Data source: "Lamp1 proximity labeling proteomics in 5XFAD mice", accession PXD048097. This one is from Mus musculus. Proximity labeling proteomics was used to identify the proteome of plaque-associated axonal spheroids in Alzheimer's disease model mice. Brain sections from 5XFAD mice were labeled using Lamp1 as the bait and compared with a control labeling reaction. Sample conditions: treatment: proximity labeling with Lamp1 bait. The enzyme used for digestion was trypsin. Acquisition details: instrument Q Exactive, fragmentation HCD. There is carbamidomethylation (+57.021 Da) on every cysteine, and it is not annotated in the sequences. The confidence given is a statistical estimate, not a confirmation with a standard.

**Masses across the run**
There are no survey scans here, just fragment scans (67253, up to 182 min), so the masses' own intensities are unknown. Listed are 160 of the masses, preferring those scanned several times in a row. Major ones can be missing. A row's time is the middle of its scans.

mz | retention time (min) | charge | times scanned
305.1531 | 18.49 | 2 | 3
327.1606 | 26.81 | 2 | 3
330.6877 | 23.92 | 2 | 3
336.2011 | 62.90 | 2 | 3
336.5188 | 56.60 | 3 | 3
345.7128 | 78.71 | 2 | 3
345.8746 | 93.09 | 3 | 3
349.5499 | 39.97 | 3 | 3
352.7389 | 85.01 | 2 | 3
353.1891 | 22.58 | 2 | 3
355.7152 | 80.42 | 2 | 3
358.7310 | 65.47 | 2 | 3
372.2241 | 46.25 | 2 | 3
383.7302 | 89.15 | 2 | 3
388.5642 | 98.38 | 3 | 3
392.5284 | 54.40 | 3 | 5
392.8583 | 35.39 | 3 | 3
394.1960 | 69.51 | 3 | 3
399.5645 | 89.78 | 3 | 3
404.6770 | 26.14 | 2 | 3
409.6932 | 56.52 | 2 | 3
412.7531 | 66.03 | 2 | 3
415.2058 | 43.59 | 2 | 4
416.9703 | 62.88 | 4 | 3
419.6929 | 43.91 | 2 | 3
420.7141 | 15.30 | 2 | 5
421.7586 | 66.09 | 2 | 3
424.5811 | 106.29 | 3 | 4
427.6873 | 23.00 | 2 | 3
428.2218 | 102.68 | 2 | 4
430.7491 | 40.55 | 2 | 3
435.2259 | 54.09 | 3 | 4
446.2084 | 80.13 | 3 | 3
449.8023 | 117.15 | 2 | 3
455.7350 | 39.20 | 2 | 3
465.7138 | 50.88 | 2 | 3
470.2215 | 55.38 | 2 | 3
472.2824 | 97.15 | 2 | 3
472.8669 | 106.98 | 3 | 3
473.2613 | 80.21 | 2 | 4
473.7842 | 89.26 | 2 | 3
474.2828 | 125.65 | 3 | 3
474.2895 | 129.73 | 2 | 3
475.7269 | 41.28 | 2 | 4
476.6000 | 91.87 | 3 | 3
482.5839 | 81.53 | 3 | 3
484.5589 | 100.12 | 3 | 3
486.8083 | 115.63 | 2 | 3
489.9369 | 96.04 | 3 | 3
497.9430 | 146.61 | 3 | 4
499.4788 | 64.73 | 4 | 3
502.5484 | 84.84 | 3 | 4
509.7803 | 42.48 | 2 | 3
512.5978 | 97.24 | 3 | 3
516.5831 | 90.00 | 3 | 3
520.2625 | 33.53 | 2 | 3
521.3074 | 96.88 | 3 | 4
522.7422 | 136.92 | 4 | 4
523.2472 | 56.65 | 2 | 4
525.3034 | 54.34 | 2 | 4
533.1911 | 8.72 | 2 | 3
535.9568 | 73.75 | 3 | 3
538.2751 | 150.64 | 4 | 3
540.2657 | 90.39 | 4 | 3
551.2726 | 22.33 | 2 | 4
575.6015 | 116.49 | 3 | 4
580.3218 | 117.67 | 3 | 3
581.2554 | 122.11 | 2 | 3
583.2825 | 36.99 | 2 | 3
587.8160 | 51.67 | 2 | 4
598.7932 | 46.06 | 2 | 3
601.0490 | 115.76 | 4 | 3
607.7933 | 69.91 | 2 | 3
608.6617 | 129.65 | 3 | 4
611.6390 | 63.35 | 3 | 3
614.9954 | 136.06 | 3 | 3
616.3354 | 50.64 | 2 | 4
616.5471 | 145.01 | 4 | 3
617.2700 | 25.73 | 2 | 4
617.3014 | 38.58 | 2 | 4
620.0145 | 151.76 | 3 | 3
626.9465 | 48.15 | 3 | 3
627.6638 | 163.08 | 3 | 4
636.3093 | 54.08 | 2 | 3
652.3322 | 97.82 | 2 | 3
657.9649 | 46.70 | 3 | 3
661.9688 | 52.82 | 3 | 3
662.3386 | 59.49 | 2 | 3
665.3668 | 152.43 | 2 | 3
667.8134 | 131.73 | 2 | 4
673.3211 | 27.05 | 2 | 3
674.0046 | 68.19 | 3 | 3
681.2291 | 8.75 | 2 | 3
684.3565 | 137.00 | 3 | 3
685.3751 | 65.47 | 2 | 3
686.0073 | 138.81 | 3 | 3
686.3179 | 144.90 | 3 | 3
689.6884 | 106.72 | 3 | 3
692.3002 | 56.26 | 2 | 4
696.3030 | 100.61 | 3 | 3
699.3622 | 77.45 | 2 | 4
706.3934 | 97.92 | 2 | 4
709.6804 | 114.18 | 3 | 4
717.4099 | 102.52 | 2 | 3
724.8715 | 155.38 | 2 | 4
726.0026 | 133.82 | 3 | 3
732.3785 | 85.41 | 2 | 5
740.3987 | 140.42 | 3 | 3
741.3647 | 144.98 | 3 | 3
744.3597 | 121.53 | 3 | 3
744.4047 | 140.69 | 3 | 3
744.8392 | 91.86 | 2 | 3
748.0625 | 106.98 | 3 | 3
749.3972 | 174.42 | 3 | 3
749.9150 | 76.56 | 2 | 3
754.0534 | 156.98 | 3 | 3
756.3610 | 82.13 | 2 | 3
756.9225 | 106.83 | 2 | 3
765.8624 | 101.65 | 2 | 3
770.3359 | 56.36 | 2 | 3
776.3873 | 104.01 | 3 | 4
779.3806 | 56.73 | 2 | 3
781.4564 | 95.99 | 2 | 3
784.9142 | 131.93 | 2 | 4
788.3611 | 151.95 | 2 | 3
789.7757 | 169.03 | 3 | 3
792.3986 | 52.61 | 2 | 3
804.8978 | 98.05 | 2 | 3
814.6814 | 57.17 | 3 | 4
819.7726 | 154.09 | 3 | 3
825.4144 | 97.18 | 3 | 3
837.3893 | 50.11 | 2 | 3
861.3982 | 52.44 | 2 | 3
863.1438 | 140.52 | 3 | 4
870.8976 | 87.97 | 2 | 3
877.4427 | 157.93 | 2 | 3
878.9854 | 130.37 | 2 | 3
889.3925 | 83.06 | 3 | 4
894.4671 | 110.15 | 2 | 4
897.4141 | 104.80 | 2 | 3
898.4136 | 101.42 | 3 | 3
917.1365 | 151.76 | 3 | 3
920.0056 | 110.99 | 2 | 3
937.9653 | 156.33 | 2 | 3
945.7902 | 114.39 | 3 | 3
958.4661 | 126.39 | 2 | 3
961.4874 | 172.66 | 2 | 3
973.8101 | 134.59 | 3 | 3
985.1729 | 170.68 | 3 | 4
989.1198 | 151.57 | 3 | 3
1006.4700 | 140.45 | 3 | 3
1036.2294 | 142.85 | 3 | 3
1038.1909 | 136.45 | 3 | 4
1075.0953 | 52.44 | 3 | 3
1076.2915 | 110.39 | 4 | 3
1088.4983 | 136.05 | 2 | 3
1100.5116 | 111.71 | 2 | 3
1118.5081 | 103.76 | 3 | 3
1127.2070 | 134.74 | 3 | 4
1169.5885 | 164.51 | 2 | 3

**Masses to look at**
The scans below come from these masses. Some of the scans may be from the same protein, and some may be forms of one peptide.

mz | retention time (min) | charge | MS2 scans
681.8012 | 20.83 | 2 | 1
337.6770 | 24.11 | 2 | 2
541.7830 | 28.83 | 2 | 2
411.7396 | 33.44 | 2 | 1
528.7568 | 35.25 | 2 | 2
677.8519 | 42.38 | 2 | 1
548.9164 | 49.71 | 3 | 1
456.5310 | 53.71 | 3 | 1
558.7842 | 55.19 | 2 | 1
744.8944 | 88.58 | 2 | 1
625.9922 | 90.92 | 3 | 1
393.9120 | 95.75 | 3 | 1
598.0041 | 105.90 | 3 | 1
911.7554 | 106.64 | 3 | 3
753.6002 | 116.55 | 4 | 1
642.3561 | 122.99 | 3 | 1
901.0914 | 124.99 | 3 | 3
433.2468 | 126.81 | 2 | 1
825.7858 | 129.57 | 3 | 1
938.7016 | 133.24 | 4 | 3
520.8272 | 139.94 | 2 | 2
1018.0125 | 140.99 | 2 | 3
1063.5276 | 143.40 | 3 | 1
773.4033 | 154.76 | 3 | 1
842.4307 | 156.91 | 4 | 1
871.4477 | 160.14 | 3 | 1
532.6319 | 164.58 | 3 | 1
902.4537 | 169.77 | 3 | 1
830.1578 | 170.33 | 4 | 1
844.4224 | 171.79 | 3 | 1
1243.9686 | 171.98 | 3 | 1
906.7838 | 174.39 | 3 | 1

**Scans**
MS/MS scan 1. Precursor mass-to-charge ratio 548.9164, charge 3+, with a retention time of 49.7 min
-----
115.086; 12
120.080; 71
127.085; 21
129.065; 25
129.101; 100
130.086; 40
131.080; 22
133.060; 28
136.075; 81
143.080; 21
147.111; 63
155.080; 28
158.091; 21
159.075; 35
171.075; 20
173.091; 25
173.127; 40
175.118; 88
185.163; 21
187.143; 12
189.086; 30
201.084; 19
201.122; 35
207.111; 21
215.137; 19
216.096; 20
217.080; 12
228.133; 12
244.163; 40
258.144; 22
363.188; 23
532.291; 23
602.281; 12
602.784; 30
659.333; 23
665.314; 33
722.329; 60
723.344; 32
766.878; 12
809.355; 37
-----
Assignments: 120.080 -> imm. F | 129.101 -> y1-H2O | 130.086 -> y1-NH3 | 131.080 -> a2 | 147.111 -> y1 | 159.075 -> b2 | 173.091 -> y3-H2O 2+ | 216.096 -> internal-GSA | 258.144 -> y2-H2O | 363.188 -> y3 | 665.314 -> y7 | 722.329 -> y8 | 809.355 -> y9
Peptide call: GTSFEAAATSGGSASSEK
Probability correct: 0.90
From: Electron transfer flavoprotein subunit alpha, mitochondrial (Etfa, Q99LC5)

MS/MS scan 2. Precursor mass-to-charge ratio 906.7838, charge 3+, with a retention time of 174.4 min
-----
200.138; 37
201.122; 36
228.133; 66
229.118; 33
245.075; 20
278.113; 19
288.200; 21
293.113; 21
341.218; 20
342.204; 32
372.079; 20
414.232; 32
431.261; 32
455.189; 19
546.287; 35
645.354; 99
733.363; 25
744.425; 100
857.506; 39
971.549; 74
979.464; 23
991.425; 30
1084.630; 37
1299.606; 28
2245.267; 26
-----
Assignments: 200.138 -> internal-LN-CO | 228.133 -> internal-LN | 245.075 -> internal-DE | 278.113 -> internal-YN | 293.113 -> internal-YE | 341.218 -> internal-LLN | 414.232 -> y4-NH3 | 431.261 -> y4 | 455.189 -> b3 | 546.287 -> y5 | 645.354 -> y6 | 744.425 -> y7 | 857.506 -> y8 | 971.549 -> y9 | 991.425 -> b7 | 1084.630 -> y10
Peptide call: QYYEMLYNTADELLNLVVDQGVK
Probability correct: 0.90
From: Exocyst complex component 4 (Exoc4, O35382)

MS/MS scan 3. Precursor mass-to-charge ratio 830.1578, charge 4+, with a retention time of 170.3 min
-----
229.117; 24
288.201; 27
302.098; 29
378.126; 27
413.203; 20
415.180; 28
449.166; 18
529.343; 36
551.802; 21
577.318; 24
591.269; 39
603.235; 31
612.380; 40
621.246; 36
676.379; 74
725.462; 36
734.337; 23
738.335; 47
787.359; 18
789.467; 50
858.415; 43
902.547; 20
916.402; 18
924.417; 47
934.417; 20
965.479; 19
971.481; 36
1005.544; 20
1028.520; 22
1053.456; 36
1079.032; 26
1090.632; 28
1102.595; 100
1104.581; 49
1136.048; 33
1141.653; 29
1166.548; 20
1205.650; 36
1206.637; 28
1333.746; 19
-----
Assignments: 288.201 -> y2 | 302.098 -> internal-DDA | 378.126 -> internal-FDD | 415.180 -> internal-DDAI | 449.166 -> internal-AFDD | 529.343 -> y4 | 603.235 -> b6-H2O | 612.380 -> y5-CH4SO | 621.246 -> b6 | 676.379 -> y5 | 725.462 -> y6-CH4SO | 734.337 -> b7 | 787.359 -> b8-H2O | 789.467 -> y6 | 902.547 -> y7 | 916.402 -> b9-H2O | 934.417 -> b9 | 971.481 -> y16 2+ | 1090.632 -> y9 | 1136.048 -> y19 2+ | 1141.653 -> y10-CH4SO | 1205.650 -> y10 | 1333.746 -> y11
Peptide call: TAFDDAIAELDTLNEDSYKDSTLIM(ox)QLLR
Probability correct: 0.90
From: 14-3-3 protein gamma (Ywhag, P61982)
Looks chimeric with: GHHVAQLDPLGILDADLDSFVPSDLITTIDK, charge 4, m/z 829.68; its peaks: 577.318 -> y5 | 858.415 -> b8 | 1005.544 -> y9 | 1102.595 -> y10

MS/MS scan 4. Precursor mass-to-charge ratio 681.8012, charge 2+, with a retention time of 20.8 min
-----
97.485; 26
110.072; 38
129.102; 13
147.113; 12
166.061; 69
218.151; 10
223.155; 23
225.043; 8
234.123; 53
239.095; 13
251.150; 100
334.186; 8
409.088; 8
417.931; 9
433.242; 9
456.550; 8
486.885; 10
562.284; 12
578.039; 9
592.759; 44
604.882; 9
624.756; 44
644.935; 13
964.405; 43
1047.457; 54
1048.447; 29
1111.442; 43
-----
Assignments: nothing assigned
Peptide call: unknown

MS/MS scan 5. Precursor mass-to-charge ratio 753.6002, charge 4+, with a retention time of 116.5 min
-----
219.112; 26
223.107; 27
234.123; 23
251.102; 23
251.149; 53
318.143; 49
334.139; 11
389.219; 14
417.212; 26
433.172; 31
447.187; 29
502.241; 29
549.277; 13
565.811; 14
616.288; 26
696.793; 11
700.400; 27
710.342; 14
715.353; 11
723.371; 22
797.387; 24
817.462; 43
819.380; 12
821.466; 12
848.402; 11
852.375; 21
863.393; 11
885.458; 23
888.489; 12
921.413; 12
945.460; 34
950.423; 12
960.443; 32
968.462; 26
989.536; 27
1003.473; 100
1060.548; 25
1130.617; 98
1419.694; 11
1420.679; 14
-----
Assignments: 318.143 -> internal-PGY | 417.212 -> internal-VPGY | 433.172 -> internal-PGYD | 447.187 -> internal-PGYE | 502.241 -> y9 2+ | 549.277 -> y5 | 710.342 -> y13 2+ | 797.387 -> b8 | 960.443 -> b9 | 1003.473 -> y9 | 1419.694 -> y13
Peptide call: PVPGYEPGYVPGYDTPGYVPGYHGPGYR
Probability correct: 0.60
From: Contactin-associated protein 1 (Cntnap1, O54991), if the peptide is right

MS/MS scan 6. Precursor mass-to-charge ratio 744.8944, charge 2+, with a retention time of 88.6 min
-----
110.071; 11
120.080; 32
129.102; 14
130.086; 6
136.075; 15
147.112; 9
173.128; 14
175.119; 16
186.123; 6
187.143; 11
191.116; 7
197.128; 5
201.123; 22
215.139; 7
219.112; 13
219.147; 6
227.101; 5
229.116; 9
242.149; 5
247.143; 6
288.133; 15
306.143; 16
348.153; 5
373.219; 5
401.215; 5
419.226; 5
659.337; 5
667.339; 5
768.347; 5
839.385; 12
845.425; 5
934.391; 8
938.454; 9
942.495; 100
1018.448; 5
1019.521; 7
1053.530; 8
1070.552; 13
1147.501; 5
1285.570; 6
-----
Assignments: 120.080 -> imm. F | 173.128 -> internal-SL-CO | 175.119 -> y1 | 191.116 -> a2 | 197.128 -> internal-PV | 201.123 -> internal-SL | 219.112 -> b2 | 242.149 -> internal-LQ | 288.133 -> b3-H2O | 306.143 -> b3 | 401.215 -> b4-H2O | 419.226 -> b4 | 659.337 -> y5 | 942.495 -> y8 | 1053.530 -> y9-NH3 | 1070.552 -> y9
Peptide call: FASLQPVSNQIER
Probability correct: 0.99
From: Ubiquitin carboxyl-terminal hydrolase CYLD (Cyld, Q80TQ2)

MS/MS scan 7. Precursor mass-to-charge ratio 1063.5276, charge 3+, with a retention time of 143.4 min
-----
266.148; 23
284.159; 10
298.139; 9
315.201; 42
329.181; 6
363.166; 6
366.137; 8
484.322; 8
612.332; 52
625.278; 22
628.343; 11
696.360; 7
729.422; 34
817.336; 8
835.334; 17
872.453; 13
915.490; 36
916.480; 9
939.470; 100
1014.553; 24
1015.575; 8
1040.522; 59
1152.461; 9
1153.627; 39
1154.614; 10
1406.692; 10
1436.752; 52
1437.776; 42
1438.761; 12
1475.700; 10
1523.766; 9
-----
Assignments: 266.148 -> internal-PSV-H2O | 284.159 -> internal-PSV | 298.139 -> internal-EPA | 315.201 -> y3 | 363.166 -> b4 | 612.332 -> y6 | 625.278 -> internal-PTEPAE | 817.336 -> b8-H2O | 835.334 -> b8 | 939.470 -> y9 | 1040.522 -> y10 | 1152.461 -> b11 | 1436.752 -> y14 | 1475.700 -> b14 | 1523.766 -> y15
Peptide call: GGFTEDDLTTDPLLSTSPSVITPTEPAEPAK at M+2
Probability correct: 0.90
From: Microtubule-associated protein 9 (Map9, Q3TRR0)

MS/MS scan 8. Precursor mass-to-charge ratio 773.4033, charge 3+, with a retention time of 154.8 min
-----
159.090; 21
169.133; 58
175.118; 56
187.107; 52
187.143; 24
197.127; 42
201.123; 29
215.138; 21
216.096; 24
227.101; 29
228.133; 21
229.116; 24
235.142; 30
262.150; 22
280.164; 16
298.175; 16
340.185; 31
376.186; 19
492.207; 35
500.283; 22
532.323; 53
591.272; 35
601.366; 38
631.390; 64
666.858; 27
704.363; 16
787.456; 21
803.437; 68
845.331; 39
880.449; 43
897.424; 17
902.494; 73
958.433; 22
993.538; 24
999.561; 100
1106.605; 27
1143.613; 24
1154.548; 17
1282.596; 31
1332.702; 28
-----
Assignments: 169.133 -> internal-PV-CO | 175.118 -> y1 | 197.127 -> internal-PV | 201.123 -> internal-VT | 216.096 -> b2 | 229.116 -> internal-EV | 280.164 -> internal-PVT-H2O | 298.175 -> internal-PVT | 376.186 -> internal-FEV | 492.207 -> b4 | 500.283 -> y9 2+ | 532.323 -> y4 | 591.272 -> b5 | 631.390 -> y5 | 704.363 -> b6 | 803.437 -> y7 | 999.561 -> y9 | 1143.613 -> y11
Peptide call: NTFEVIPVTSSGSPVGDVPFIR
Probability correct: 0.99
From: Disco-interacting protein 2 homolog B (Dip2b, Q3UH60)

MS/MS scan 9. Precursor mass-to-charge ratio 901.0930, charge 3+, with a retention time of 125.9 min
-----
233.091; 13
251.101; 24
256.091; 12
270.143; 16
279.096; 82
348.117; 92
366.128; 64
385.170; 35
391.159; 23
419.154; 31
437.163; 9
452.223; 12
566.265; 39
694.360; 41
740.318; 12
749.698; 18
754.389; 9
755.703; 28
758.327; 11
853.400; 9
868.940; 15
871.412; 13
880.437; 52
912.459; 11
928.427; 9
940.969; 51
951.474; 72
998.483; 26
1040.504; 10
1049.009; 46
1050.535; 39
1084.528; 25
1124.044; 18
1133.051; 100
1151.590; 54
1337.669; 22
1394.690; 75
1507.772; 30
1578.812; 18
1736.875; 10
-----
Assignments: 251.101 -> a2 | 270.143 -> internal-PAT | 279.096 -> b2 | 348.117 -> b3-H2O | 366.128 -> b3 | 385.170 -> internal-PATD | 419.154 -> b4-H2O | 437.163 -> b4 | 452.223 -> y3 | 566.265 -> y4 | 694.360 -> y5 | 754.389 -> y12 2+ | 868.940 -> y15 2+ | 880.437 -> y6 | 912.459 -> y16 2+ | 940.969 -> y17 2+ | 951.474 -> y7 | 998.483 -> y18 2+ | 1049.009 -> y19 2+ | 1050.535 -> y8 | 1084.528 -> y20 2+ | 1124.044 -> y21-H2O 2+ | 1133.051 -> y21 2+ | 1151.590 -> y9 | 1337.669 -> y10 | 1394.690 -> y11 | 1507.772 -> y12 | 1578.812 -> y13 | 1736.875 -> y15
Peptide call: YDSAPATDGSGTALGWTVAWKNNYR
Probability correct: 0.99
From: Streptavidin (P22629, Streptomyces avidinii), a common contaminant

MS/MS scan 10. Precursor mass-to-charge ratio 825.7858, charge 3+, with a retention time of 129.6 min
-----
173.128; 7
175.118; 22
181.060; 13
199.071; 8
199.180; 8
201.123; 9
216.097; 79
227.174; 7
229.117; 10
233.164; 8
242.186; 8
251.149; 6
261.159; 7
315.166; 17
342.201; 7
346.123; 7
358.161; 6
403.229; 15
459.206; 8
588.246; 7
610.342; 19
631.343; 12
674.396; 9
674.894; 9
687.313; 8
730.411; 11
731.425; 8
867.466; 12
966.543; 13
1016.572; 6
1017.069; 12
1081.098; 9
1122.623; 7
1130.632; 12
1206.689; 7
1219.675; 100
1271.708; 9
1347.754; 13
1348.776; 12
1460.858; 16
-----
Assignments: 175.118 -> y1 | 199.071 -> b2-NH3 | 199.180 -> internal-LI-CO | 201.123 -> internal-VE-CO | 216.097 -> b2 | 227.174 -> internal-LI | 229.117 -> internal-VE | 242.186 -> internal-LK | 315.166 -> b3 | 342.201 -> internal-DLI | 346.123 -> internal-TED | 358.161 -> internal-EDL | 403.229 -> y3 | 459.206 -> internal-VETE | 610.342 -> y11 2+ | 631.343 -> y5 | 674.396 -> y12 2+ | 674.894 -> y12 2+ iso1 | 730.411 -> y6 | 867.466 -> y7 | 966.543 -> y8 | 1016.572 -> y18 2+ | 1017.069 -> y18 2+ iso1 | 1081.098 -> y19 2+ | 1122.623 -> y10 | 1130.632 -> y20 2+ | 1219.675 -> y11 | 1460.858 -> y13
Peptide call: SQVETEDLILKPGVVHVIDIDR
Probability correct: 0.99
From: Aquaporin-4 (Aqp4, P55088)

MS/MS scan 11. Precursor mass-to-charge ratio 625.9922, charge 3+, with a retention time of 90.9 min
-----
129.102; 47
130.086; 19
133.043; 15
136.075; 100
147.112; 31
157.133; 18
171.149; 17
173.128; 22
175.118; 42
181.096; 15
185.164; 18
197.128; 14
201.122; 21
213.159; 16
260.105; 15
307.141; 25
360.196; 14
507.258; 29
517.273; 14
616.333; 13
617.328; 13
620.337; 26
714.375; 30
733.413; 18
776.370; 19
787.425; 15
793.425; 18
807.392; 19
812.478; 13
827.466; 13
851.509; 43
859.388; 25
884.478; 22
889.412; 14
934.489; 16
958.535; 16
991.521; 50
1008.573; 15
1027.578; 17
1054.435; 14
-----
Assignments: 129.102 -> y1-H2O | 130.086 -> y1-NH3 | 147.112 -> y1 | 185.164 -> a2 | 213.159 -> b2 | 360.196 -> b3 | 787.425 -> y7
Peptide call: VLM(ox)PSLSPTM(ox)EQGNIVK
Probability correct: 0.90
From: Pyruvate dehydrogenase protein X component, mitochondrial (Pdhx, Q8BKZ9)

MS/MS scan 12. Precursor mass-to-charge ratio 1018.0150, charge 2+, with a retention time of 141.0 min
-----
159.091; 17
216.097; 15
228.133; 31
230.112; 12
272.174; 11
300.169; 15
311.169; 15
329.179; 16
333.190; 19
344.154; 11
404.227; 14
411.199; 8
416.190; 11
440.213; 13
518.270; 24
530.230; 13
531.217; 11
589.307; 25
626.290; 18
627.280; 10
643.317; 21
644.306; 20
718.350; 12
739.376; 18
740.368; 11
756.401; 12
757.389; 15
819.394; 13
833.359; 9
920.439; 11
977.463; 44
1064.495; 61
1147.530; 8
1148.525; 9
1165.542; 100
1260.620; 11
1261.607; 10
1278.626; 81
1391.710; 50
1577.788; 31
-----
Assignments: 159.091 -> imm. W | 216.097 -> internal-NT | 228.133 -> b2 | 230.112 -> internal-TQ | 272.174 -> internal-WL-CO | 300.169 -> internal-WL | 311.169 -> b3-H2O | 329.179 -> b3 | 333.190 -> y2 | 344.154 -> internal-NTQ | 404.227 -> y3 | 416.190 -> internal-TQW | 440.213 -> b4-NH3 | 518.270 -> y4 | 530.230 -> internal-NTQW | 589.307 -> y5 | 626.290 -> b5-NH3 | 643.317 -> b5 | 718.350 -> y6 | 739.376 -> b6-NH3 | 756.401 -> b6 | 819.394 -> y7 | 920.439 -> y8 | 977.463 -> y9 | 1064.495 -> y10 | 1147.530 -> y11-H2O | 1148.525 -> y11-NH3 | 1165.542 -> y11 | 1260.620 -> y12-H2O | 1261.607 -> y12-NH3 | 1278.626 -> y12 | 1391.710 -> y13 | 1577.788 -> y14
Peptide call: INTQWLLTSGTTEANAWK at M+1
Probability correct: 0.70
Alternatives: INTQ(deam)WLLTSGTTEANAWK (prob. 0.20)
From: Streptavidin (P22629, Streptomyces avidinii), a common contaminant

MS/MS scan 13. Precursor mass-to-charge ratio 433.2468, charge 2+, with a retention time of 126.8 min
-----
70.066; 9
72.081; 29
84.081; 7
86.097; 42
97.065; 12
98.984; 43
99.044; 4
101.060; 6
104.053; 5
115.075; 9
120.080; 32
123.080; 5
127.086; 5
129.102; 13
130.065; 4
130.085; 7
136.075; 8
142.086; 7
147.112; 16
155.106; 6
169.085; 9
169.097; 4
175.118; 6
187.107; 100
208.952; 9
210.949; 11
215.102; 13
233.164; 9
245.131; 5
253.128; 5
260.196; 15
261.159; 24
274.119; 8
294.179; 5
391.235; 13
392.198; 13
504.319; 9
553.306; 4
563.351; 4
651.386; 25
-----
Assignments: 72.081 -> imm. V | 84.081 -> imm. K-NH3 | 86.097 -> imm. L/I | 104.053 -> imm. M | 120.080 -> imm. F | 129.102 -> y1-H2O | 130.085 -> y1-NH3 | 147.112 -> y1 | 187.107 -> a2 | 215.102 -> b2 | 233.164 -> internal-FL-CO | 245.131 -> internal-LM | 260.196 -> y2 | 261.159 -> internal-FL | 391.235 -> y3 | 392.198 -> internal-FLM | 504.319 -> y4 | 651.386 -> y5
Peptide call: DVFLMLK
Probability correct: 0.99
From: Kinesin-like protein KIF2A (Kif2a, P28740)

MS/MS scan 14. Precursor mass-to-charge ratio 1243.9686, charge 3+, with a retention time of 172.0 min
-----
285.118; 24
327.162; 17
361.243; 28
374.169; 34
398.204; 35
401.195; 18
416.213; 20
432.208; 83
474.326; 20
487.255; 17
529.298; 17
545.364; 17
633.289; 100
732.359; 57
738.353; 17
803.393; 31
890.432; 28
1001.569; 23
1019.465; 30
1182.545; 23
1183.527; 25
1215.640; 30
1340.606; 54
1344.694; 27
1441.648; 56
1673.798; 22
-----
Assignments: 285.118 -> b3-H2O | 361.243 -> y3 | 398.204 -> b4-H2O | 416.213 -> b4 | 474.326 -> y4 | 529.298 -> b5 | 545.364 -> y5 | 1001.569 -> y9 | 1215.640 -> y11 | 1344.694 -> y12 | 1673.798 -> y15
Peptide call: NTSILPIEEEGFPLLSAELEEAEDVQQEAALLTK at M+3
Probability correct: 0.90
From: Multiple PDZ domain protein (Mpdz, Q8VBX6)

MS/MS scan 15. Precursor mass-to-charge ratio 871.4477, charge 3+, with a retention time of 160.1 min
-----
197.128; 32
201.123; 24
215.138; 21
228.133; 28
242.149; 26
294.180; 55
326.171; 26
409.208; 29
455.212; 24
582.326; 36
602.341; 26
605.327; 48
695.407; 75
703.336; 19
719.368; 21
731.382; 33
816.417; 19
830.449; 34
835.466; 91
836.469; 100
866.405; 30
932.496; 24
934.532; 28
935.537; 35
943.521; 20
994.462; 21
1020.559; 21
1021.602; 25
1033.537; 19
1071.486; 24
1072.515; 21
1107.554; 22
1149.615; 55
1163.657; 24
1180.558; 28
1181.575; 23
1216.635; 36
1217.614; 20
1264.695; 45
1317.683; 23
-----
Assignments: 294.180 -> y2 | 326.171 -> internal-PLD | 409.208 -> y3 | 455.212 -> internal-PLDE | 582.326 -> b6 | 605.327 -> y5 | 695.407 -> b7 | 719.368 -> y6 | 866.405 -> y7 | 994.462 -> y8 | 1020.559 -> b10 | 1107.554 -> y9 | 1149.615 -> b11
Peptide call: IPGSINIPLDEVGEALQM(ox)NPVDFK
Probability correct: 0.90
From: Thiosulfate sulfurtransferase/rhodanese-like domain-containing protein 3 (Tstd3, Q9D0B5)

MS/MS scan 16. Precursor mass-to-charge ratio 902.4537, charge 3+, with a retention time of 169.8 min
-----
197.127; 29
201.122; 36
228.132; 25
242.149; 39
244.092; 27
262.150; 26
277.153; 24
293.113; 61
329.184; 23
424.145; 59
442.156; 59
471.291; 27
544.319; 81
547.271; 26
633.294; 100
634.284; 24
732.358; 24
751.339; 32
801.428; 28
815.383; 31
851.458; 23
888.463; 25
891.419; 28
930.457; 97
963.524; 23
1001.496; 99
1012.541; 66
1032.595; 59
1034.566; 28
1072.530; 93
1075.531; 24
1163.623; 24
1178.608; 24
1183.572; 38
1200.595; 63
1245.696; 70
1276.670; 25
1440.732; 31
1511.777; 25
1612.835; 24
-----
Assignments: nothing assigned
Peptide call: unidentified

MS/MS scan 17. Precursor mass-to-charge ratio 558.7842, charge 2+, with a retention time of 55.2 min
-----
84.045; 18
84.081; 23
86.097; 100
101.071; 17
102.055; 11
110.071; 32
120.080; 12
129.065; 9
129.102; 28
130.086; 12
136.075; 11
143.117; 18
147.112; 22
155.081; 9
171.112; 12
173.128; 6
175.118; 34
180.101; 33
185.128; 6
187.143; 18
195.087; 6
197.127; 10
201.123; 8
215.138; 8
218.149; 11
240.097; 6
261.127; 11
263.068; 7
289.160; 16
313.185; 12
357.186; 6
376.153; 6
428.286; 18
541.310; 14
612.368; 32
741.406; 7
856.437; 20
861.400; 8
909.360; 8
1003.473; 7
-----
Assignments: 84.045 -> imm. E-H2O | 84.081 -> imm. K-NH3 | 86.097 -> imm. L/I | 102.055 -> imm. E | 129.102 -> y1-H2O | 130.086 -> y1-NH3 | 147.112 -> y1 | 197.127 -> b2-CH4SO | 201.123 -> y2-NH3 | 218.149 -> y2 | 261.127 -> b2 | 376.153 -> b3 | 428.286 -> y4 | 612.368 -> y6 | 741.406 -> y7 | 856.437 -> y8 | 1003.473 -> y9
Peptide call: IM(ox)DEPSPLAK
Probability correct: 0.99
From: Isoform 2 of Acetyl-CoA carboxylase 1 (Acaca, Q5SWU9-2)

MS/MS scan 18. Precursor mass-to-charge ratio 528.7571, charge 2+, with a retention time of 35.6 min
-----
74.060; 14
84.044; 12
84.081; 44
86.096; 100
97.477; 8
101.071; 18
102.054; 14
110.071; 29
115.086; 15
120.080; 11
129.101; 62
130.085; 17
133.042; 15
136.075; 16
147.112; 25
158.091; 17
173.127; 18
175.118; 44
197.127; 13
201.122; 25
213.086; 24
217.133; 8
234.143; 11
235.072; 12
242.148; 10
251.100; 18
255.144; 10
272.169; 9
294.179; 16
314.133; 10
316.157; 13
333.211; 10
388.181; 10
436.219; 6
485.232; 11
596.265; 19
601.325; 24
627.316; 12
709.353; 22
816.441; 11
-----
Assignments: 74.060 -> imm. T | 84.081 -> imm. K-NH3 | 86.096 -> imm. L/I | 129.101 -> y1-H2O | 130.085 -> y1-NH3 | 147.112 -> y1 | 173.127 -> a2 | 201.122 -> b2 | 234.143 -> y2 | 596.265 -> y5 | 709.353 -> y6
Peptide call: LSM(ox)INTM(ox)SK
Probability correct: 0.99
From: Endophilin-A1 (Sh3gl2, Q62420)

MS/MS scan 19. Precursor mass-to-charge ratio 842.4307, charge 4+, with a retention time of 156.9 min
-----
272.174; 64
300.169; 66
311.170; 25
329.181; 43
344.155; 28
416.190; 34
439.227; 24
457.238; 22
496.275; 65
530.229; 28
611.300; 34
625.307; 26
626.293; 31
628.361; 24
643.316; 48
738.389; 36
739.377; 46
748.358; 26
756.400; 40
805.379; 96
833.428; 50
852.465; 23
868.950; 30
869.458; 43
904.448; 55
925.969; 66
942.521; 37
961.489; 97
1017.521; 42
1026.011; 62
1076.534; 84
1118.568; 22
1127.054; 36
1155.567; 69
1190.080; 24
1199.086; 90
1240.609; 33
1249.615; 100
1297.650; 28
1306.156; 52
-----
Assignments: 625.307 -> b11 2+ | 643.316 -> y11-NH3 2+ | 805.379 -> b15 2+ | 904.448 -> y8 | 1017.521 -> y9 | 1249.615 -> b11
Peptide call: EHQKNSSQRPGAGTMVLLQRELAQEDSLNK at M+2
Probability correct: 0.35

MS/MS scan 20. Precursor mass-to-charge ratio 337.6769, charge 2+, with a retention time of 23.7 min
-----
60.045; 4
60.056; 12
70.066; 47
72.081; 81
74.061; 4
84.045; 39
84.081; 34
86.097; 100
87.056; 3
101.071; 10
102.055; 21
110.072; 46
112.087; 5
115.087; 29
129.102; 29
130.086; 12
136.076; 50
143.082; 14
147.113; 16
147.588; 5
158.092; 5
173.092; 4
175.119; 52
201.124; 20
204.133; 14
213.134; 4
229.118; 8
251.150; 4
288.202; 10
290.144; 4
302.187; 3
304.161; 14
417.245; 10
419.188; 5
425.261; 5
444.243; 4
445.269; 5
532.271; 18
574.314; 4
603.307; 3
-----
Assignments: 84.045 -> imm. E-H2O | 84.081 -> imm. K-NH3 | 102.055 -> imm. E | 115.087 -> a2 | 129.102 -> y1-H2O | 130.086 -> y1-NH3 | 143.082 -> b2 | 147.113 -> y1 | 204.133 -> y2 | 532.271 -> y6 | 603.307 -> y7
Peptide call: AAEAAGGK
Probability correct: 0.90
From: Exocyst complex component 4 (Exoc4, O35382)

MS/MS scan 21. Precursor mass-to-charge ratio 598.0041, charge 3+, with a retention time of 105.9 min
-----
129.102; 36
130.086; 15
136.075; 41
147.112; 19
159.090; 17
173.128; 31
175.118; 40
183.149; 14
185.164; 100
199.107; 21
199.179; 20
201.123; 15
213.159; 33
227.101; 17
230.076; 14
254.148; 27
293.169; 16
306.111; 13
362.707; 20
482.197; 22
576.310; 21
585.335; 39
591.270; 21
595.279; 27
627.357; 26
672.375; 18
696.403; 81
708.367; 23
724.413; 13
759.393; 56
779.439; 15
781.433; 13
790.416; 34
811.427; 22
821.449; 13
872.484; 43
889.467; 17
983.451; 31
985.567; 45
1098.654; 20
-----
Assignments: 173.128 -> internal-LS-CO | 175.118 -> y1 | 185.164 -> a2 | 199.107 -> internal-PE-CO | 201.123 -> internal-LS | 213.159 -> b2 | 227.101 -> internal-PE | 293.169 -> y5 2+ | 482.197 -> internal-SQEH | 585.335 -> y5 | 672.375 -> y6 | 708.367 -> b13-H2O 2+ | 759.393 -> y7 | 781.433 -> y14-H2O 2+ | 790.416 -> y14 2+ | 872.484 -> y8 | 985.567 -> y9 | 1098.654 -> y10
Peptide call: LVSQEHLLLSSPEALR
Probability correct: 0.99
From: Protein shisa-7 (Shisa7, Q8C3Q5)

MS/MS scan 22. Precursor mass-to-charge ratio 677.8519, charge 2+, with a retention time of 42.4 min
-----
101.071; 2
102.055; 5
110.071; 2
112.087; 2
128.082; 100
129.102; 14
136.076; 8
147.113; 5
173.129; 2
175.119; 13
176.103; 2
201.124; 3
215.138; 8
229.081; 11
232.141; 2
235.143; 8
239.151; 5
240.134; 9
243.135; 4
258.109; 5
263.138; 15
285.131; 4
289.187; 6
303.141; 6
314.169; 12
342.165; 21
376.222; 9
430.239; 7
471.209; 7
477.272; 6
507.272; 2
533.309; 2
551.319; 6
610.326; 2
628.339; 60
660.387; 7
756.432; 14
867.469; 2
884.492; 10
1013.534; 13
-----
Assignments: 101.071 -> imm. Q | 102.055 -> imm. E | 112.087 -> imm. R-NH3 | 175.119 -> y1 | 215.138 -> internal-EI-CO | 229.081 -> b2 | 243.135 -> internal-EI | 258.109 -> internal-EQ | 314.169 -> a3 | 342.165 -> b3 | 430.239 -> y4 | 471.209 -> b4 | 507.272 -> y9 2+ | 610.326 -> y6-H2O | 628.339 -> y6 | 756.432 -> y7 | 867.469 -> y8-NH3 | 884.492 -> y8 | 1013.534 -> y9
Peptide call: (ac)-GEIEQKPTPASR
Probability correct: 0.99
From: FERM, ARHGEF and pleckstrin domain-containing protein 1 (Farp1, F8VPU2)

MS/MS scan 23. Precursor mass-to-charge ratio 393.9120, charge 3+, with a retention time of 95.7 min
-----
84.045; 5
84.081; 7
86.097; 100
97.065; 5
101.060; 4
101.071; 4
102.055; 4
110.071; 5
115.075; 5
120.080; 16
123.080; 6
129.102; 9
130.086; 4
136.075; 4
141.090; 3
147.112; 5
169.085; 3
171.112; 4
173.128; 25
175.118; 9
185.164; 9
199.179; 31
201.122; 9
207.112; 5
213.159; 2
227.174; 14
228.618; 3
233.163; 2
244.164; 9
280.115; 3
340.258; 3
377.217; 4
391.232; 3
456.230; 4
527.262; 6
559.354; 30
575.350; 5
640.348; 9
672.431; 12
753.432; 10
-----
Assignments: 86.097 -> imm. L/I | 110.071 -> imm. H | 173.128 -> a2 | 175.118 -> y1 | 185.164 -> internal-VI-CO | 199.179 -> internal-IL-CO | 201.122 -> b2 | 213.159 -> internal-VI | 227.174 -> internal-IL | 228.618 -> y4 2+ | 340.258 -> internal-ILL | 377.217 -> y7 2+ | 456.230 -> y4 | 527.262 -> y5 | 640.348 -> y6 | 753.432 -> y7
Peptide call: TVILLLAHGSR
Probability correct: 0.99
From: Arf-GAP with GTPase, ANK repeat and PH domain-containing protein 1 (Agap1, Q8BXK8)

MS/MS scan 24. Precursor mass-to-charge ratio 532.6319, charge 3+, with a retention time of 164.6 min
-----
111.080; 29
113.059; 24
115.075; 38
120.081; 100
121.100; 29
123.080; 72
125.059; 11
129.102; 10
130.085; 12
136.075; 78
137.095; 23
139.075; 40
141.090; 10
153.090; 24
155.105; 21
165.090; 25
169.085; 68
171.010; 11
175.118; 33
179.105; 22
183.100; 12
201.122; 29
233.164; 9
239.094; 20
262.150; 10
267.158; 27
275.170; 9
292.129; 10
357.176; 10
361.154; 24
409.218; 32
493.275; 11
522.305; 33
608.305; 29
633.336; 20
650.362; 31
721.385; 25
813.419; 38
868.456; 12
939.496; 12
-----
Assignments: 120.081 -> imm. F | 136.075 -> imm. Y | 175.118 -> y1 | 262.150 -> y2 | 357.176 -> b3 | 409.218 -> y3 | 522.305 -> y4 | 633.336 -> y5-NH3 | 650.362 -> y5 | 813.419 -> y6
Peptide call: IQDLSLLYQLFSR
Probability correct: 0.99
From: Cullin-4B (Cul4b, A2A432)

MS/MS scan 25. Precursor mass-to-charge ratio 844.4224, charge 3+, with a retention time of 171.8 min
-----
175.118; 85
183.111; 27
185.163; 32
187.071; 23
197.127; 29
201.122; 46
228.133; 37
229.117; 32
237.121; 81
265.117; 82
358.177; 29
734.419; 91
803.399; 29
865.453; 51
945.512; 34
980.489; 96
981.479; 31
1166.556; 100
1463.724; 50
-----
Assignments: 175.118 -> y1 | 183.111 -> internal-SI-H2O | 201.122 -> internal-SI | 237.121 -> a2 | 265.117 -> b2 | 358.177 -> internal-M(ox)LP | 734.419 -> y6 | 865.453 -> y7 | 980.489 -> y8 | 1166.556 -> y9 | 1463.724 -> y12
Peptide call: TYVLQNSM(ox)LPSIWDMGLELFR at M+2
Probability correct: 0.80
Alternatives: TYVLQN(deam)SM(ox)LPSIWDMGLELFR at M+1 (prob. 0.05)
From: Cullin-4B (Cul4b, A2A432) (or a close relative)

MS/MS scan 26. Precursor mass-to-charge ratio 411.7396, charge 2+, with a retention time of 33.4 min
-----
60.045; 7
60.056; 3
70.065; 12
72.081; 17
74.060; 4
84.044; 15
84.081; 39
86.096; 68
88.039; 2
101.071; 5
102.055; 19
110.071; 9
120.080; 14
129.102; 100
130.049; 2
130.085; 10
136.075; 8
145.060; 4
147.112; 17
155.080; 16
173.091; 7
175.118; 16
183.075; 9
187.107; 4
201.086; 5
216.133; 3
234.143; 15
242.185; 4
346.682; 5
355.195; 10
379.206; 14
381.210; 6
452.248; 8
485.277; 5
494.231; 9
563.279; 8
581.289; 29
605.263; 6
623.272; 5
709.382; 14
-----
Assignments: 60.045 -> imm. S | 84.044 -> imm. E-H2O | 84.081 -> imm. K-NH3 | 86.096 -> imm. L/I | 102.055 -> imm. E | 120.080 -> imm. F | 129.102 -> y1-H2O | 130.085 -> y1-NH3 | 147.112 -> y1 | 216.133 -> y2-H2O | 234.143 -> y2 | 242.185 -> b2 | 346.682 -> y6-NH3 2+ | 355.195 -> y6 2+ | 381.210 -> y3 | 452.248 -> y4 | 563.279 -> y5-H2O | 581.289 -> y5 | 709.382 -> y6
Peptide call: LKEAFSK
Probability correct: 0.99
From: Aquaporin-4 (Aqp4, P55088)

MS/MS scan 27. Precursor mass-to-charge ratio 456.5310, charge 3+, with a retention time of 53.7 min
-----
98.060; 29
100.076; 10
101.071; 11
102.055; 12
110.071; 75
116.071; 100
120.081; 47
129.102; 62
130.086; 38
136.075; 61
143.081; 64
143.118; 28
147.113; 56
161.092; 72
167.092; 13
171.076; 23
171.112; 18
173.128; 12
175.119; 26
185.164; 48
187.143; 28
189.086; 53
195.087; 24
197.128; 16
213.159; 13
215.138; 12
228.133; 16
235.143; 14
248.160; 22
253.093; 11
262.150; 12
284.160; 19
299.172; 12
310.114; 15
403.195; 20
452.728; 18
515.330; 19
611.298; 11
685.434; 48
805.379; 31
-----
Assignments: nothing assigned
Peptide call: no peptide assigned

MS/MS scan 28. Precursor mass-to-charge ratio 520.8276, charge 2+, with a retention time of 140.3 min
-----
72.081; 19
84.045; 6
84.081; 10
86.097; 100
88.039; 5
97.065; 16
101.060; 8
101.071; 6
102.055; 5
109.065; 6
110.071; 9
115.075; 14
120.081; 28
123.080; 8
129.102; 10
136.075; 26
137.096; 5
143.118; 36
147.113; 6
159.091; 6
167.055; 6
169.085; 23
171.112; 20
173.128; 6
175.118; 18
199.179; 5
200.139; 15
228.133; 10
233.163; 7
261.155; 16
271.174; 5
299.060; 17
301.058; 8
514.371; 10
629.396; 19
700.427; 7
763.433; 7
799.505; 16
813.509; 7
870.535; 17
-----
Assignments: 86.097 -> imm. L/I | 88.039 -> imm. D | 143.118 -> a2 | 171.112 -> b2 | 175.118 -> y1 | 271.174 -> y2-NH3 | 514.371 -> y4 | 629.396 -> y5 | 799.505 -> y7 | 870.535 -> y8
Peptide call: GLAGIDLILR
Probability correct: 0.99
From: Polypeptide N-acetylgalactosaminyltransferase 17 (Galnt17, Q7TT15)

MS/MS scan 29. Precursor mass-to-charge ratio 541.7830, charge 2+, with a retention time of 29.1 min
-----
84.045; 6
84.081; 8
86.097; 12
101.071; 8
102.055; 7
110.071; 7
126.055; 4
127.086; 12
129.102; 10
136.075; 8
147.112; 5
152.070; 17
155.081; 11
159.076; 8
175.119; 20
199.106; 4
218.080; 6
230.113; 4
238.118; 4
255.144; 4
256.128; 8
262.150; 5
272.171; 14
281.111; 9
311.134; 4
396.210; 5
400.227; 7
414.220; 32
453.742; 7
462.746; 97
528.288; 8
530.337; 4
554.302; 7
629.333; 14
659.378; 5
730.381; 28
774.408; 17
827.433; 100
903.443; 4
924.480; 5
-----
Assignments: 86.097 -> imm. L/I | 127.086 -> internal-PG-CO | 155.081 -> internal-PG | 159.076 -> b2 | 175.119 -> y1 | 199.106 -> internal-TP | 238.118 -> b3-H2O | 256.128 -> b3 | 262.150 -> y2 | 414.220 -> y9 2+ | 453.742 -> y10-H2O 2+ | 462.746 -> y10 2+ | 827.433 -> y9 | 924.480 -> y10
Peptide call: GTPGIPGSPGSR
Probability correct: 0.60
From: Collagen, type XXII, alpha 1 (Col22a1, E9Q7P1), if the peptide is right

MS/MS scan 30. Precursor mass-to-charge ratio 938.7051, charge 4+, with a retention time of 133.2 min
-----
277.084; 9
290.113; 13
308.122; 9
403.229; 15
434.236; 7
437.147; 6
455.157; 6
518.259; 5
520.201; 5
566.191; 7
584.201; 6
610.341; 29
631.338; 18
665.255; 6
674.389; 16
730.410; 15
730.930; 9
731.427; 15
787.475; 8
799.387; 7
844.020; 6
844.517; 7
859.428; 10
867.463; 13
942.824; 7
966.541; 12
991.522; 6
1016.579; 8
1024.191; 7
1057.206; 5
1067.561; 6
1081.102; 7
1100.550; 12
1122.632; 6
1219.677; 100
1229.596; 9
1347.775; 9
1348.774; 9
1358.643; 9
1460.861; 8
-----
Relative to scan 10, this peptide measures about 1276.46 Da heavier. Recurring here: scan 10's y8, y10, y11, y11 2+, y12 2+, y13, y18 2+ and y19 2+.
Assignments: 277.084 -> internal-M(ox)E | 290.113 -> b3-H2O | 308.122 -> b3 | 403.229 -> y3 | 434.236 -> y7 2+ | 437.147 -> b4-H2O | 455.157 -> b4 | 518.259 -> y4 | 520.201 -> b5-CH4SO | 566.191 -> b5-H2O | 584.201 -> b5 | 610.341 -> y11 2+ | 631.338 -> y5 | 665.255 -> b6-H2O | 674.389 -> y12 2+ | 730.410 -> y6 | 730.930 -> y13 2+ | 731.427 -> y13 2+ iso1 | 787.475 -> y14 2+ | 844.020 -> y15 2+ | 844.517 -> y15 2+ iso1 | 867.463 -> y7 | 966.541 -> y8 | 1016.579 -> y18 2+ | 1081.102 -> y19 2+ | 1122.632 -> y10 | 1219.677 -> y11 | 1347.775 -> y12 | 1348.774 -> y12 iso1 | 1460.861 -> y13
Peptide call: GSYM(ox)EVEDNRS(ph)QVETEDLILKPGVVHVIDIDR
Probability correct: 0.80
Alternatives: GSYM(ox)EVEDNRSQVET(ph)EDLILKPGVVHVIDIDR (prob. 0.05)
From: Aquaporin-4 (Aqp4, P55088)

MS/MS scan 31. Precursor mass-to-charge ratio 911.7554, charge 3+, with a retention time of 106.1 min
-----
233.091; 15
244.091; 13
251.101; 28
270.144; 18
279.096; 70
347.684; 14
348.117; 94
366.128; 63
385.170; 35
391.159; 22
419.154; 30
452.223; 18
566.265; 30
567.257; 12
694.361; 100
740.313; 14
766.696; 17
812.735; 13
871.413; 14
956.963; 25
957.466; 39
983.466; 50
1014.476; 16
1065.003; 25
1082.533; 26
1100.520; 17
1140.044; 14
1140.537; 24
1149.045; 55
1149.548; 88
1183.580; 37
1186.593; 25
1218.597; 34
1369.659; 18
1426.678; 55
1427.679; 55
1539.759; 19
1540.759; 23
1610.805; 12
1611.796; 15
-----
Compared with scan 9, the neutral mass is about 31.99 Da heavier. The peaks in common include scan 9's b2, b3, y3, y4 and y5. Moved by the same mass: that scan's y7 to 983.466, y8 to 1082.533, y9 to 1183.580, y10 to 1369.659, y11 to 1426.678.
Assignments: 251.101 -> a2 | 270.144 -> internal-PAT | 279.096 -> b2 | 347.684 -> y5 2+ | 348.117 -> b3-H2O | 366.128 -> b3 | 385.170 -> internal-PATD | 419.154 -> b4-H2O | 452.223 -> y3 | 566.265 -> y4 | 694.361 -> y5 | 956.963 -> y17 2+ | 957.466 -> y17 2+ iso1 | 983.466 -> y7 | 1014.476 -> y18 2+ | 1065.003 -> y19 2+ | 1082.533 -> y8 | 1100.520 -> y20 2+ | 1140.044 -> y21-H2O 2+ | 1140.537 -> y21-NH3 2+ | 1149.045 -> y21 2+ | 1149.548 -> y21 2+ iso1 | 1183.580 -> y9 | 1369.659 -> y10 | 1426.678 -> y11 | 1427.679 -> y11 iso1 | 1539.759 -> y12 | 1540.759 -> y12 iso1 | 1610.805 -> y13 | 1611.796 -> y13 iso1
Peptide call: YDSAPATDGSGTALGWTVAW(diox)KNNYR
Probability correct: 0.90
From: Streptavidin (P22629, Streptomyces avidinii), a common contaminant

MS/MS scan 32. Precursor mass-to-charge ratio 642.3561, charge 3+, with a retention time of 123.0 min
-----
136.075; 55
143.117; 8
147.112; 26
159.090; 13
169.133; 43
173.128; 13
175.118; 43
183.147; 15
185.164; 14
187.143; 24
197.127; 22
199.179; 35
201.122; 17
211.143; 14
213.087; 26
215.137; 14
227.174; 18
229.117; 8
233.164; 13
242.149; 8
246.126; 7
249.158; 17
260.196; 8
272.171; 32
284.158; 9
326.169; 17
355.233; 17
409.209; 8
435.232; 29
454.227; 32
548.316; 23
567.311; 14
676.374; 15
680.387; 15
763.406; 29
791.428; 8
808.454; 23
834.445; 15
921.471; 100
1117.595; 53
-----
Assignments: 136.075 -> imm. Y | 169.133 -> internal-PV-CO | 175.118 -> y1 | 197.127 -> internal-PV | 199.179 -> a2 | 201.122 -> internal-DL-CO | 213.087 -> internal-PD | 227.174 -> b2 | 229.117 -> internal-DL | 242.149 -> internal-LQ | 272.171 -> y2 | 284.158 -> internal-PVS | 326.169 -> internal-PDL | 355.233 -> b3 | 409.209 -> y7-NH3 2+ | 435.232 -> y3 | 454.227 -> internal-LQPD | 548.316 -> y4 | 567.311 -> b5 | 676.374 -> y5 | 763.406 -> y6 | 791.428 -> b7-NH3 | 808.454 -> b7 | 834.445 -> y7 | 921.471 -> y8 | 1117.595 -> y10
Peptide call: LLQPDLQPVSASQLYPR
Probability correct: 0.99
From: Dynactin subunit 4 (Dctn4, Q8CBY8)

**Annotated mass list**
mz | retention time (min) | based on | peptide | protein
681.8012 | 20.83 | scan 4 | not assigned | -
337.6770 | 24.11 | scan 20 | AAEAAGGK | Exoc4
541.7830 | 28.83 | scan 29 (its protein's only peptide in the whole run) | GTPGIPGSPGSR (uncertain) | Col22a1, if the peptide is right (rests on one peptide)
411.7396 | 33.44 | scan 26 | LKEAFSK | Aqp4
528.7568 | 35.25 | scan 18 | LSM(ox)INTM(ox)SK | Sh3gl2
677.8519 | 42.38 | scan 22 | (ac)-GEIEQKPTPASR | Farp1
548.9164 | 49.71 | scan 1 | GTSFEAAATSGGSASSEK | Etfa
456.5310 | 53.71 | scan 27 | not assigned | -
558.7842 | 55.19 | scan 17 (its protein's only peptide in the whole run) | IM(ox)DEPSPLAK | Acaca (rests on one peptide)
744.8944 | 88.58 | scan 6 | FASLQPVSNQIER | Cyld
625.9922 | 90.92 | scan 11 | VLM(ox)PSLSPTM(ox)EQGNIVK | Pdhx
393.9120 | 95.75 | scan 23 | TVILLLAHGSR | Agap1
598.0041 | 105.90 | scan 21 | LVSQEHLLLSSPEALR | Shisa7
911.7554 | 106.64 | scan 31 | YDSAPATDGSGTALGWTVAW(diox)KNNYR | Streptavidin (P22629) of Streptomyces avidinii, a contaminant
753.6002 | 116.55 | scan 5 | PVPGYEPGYVPGYDTPGYVPGYHGPGYR (uncertain) | Cntnap1, if the peptide is right
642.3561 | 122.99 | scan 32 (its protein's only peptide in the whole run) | LLQPDLQPVSASQLYPR | Dctn4 (rests on one peptide)
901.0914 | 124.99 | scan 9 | YDSAPATDGSGTALGWTVAWKNNYR | Streptavidin (P22629) of Streptomyces avidinii, a contaminant
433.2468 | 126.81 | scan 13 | DVFLMLK | Kif2a
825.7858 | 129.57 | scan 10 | SQVETEDLILKPGVVHVIDIDR | Aqp4
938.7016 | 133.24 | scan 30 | GSYM(ox)EVEDNRS(ph)QVETEDLILKPGVVHVIDIDR (site uncertain) | Aqp4
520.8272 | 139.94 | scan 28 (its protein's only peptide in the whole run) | GLAGIDLILR | Galnt17 (rests on one peptide)
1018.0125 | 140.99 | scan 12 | INTQWLLTSGTTEANAWK at M+1 (uncertain) | Streptavidin (P22629) of Streptomyces avidinii, a contaminant
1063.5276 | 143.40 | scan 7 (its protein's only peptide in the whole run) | GGFTEDDLTTDPLLSTSPSVITPTEPAEPAK at M+2 | Map9 (rests on one peptide)
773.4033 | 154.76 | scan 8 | NTFEVIPVTSSGSPVGDVPFIR | Dip2b
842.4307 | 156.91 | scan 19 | EHQKNSSQRPGAGTMVLLQRELAQEDSLNK at M+2 (only a guess) | -
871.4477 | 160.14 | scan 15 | IPGSINIPLDEVGEALQM(ox)NPVDFK | Tstd3
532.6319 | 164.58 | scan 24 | IQDLSLLYQLFSR | Cul4b
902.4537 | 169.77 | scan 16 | not assigned | -
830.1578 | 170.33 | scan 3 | TAFDDAIAELDTLNEDSYKDSTLIM(ox)QLLR | Ywhag
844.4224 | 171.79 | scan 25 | TYVLQNSM(ox)LPSIWDMGLELFR at M+2 (uncertain) | Cul4b (or a close relative)
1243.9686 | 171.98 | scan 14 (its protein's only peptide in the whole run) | NTSILPIEEEGFPLLSAELEEAEDVQQEAALLTK at M+3 | Mpdz (rests on one peptide)
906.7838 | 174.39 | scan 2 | QYYEMLYNTADELLNLVVDQGVK | Exoc4

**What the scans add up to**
- Scans 2 and 20: 2 peptides of Exocyst complex component 4 (Exoc4, O35382). These scans cover residues 2-9 and 898-920 of its 975 residues.
- Scans 9, 12 and 31: 2 peptides of Streptavidin (P22629, Streptomyces avidinii), a common contaminant. These scans cover residues 84-108 and 128-145 of its 183 residues.
- Scans 10, 26 and 30: 3 peptides of Aquaporin-4 (Aqp4, P55088). These scans cover residues 262-268 and 275-306 of its 323 residues.
- Scans 24 and 25: 2 peptides of Cullin-4B (Cul4b, A2A432). These scans cover residues 370-390 and 527-539 of its 970 residues. 1 of the peptides could also come from a close relative.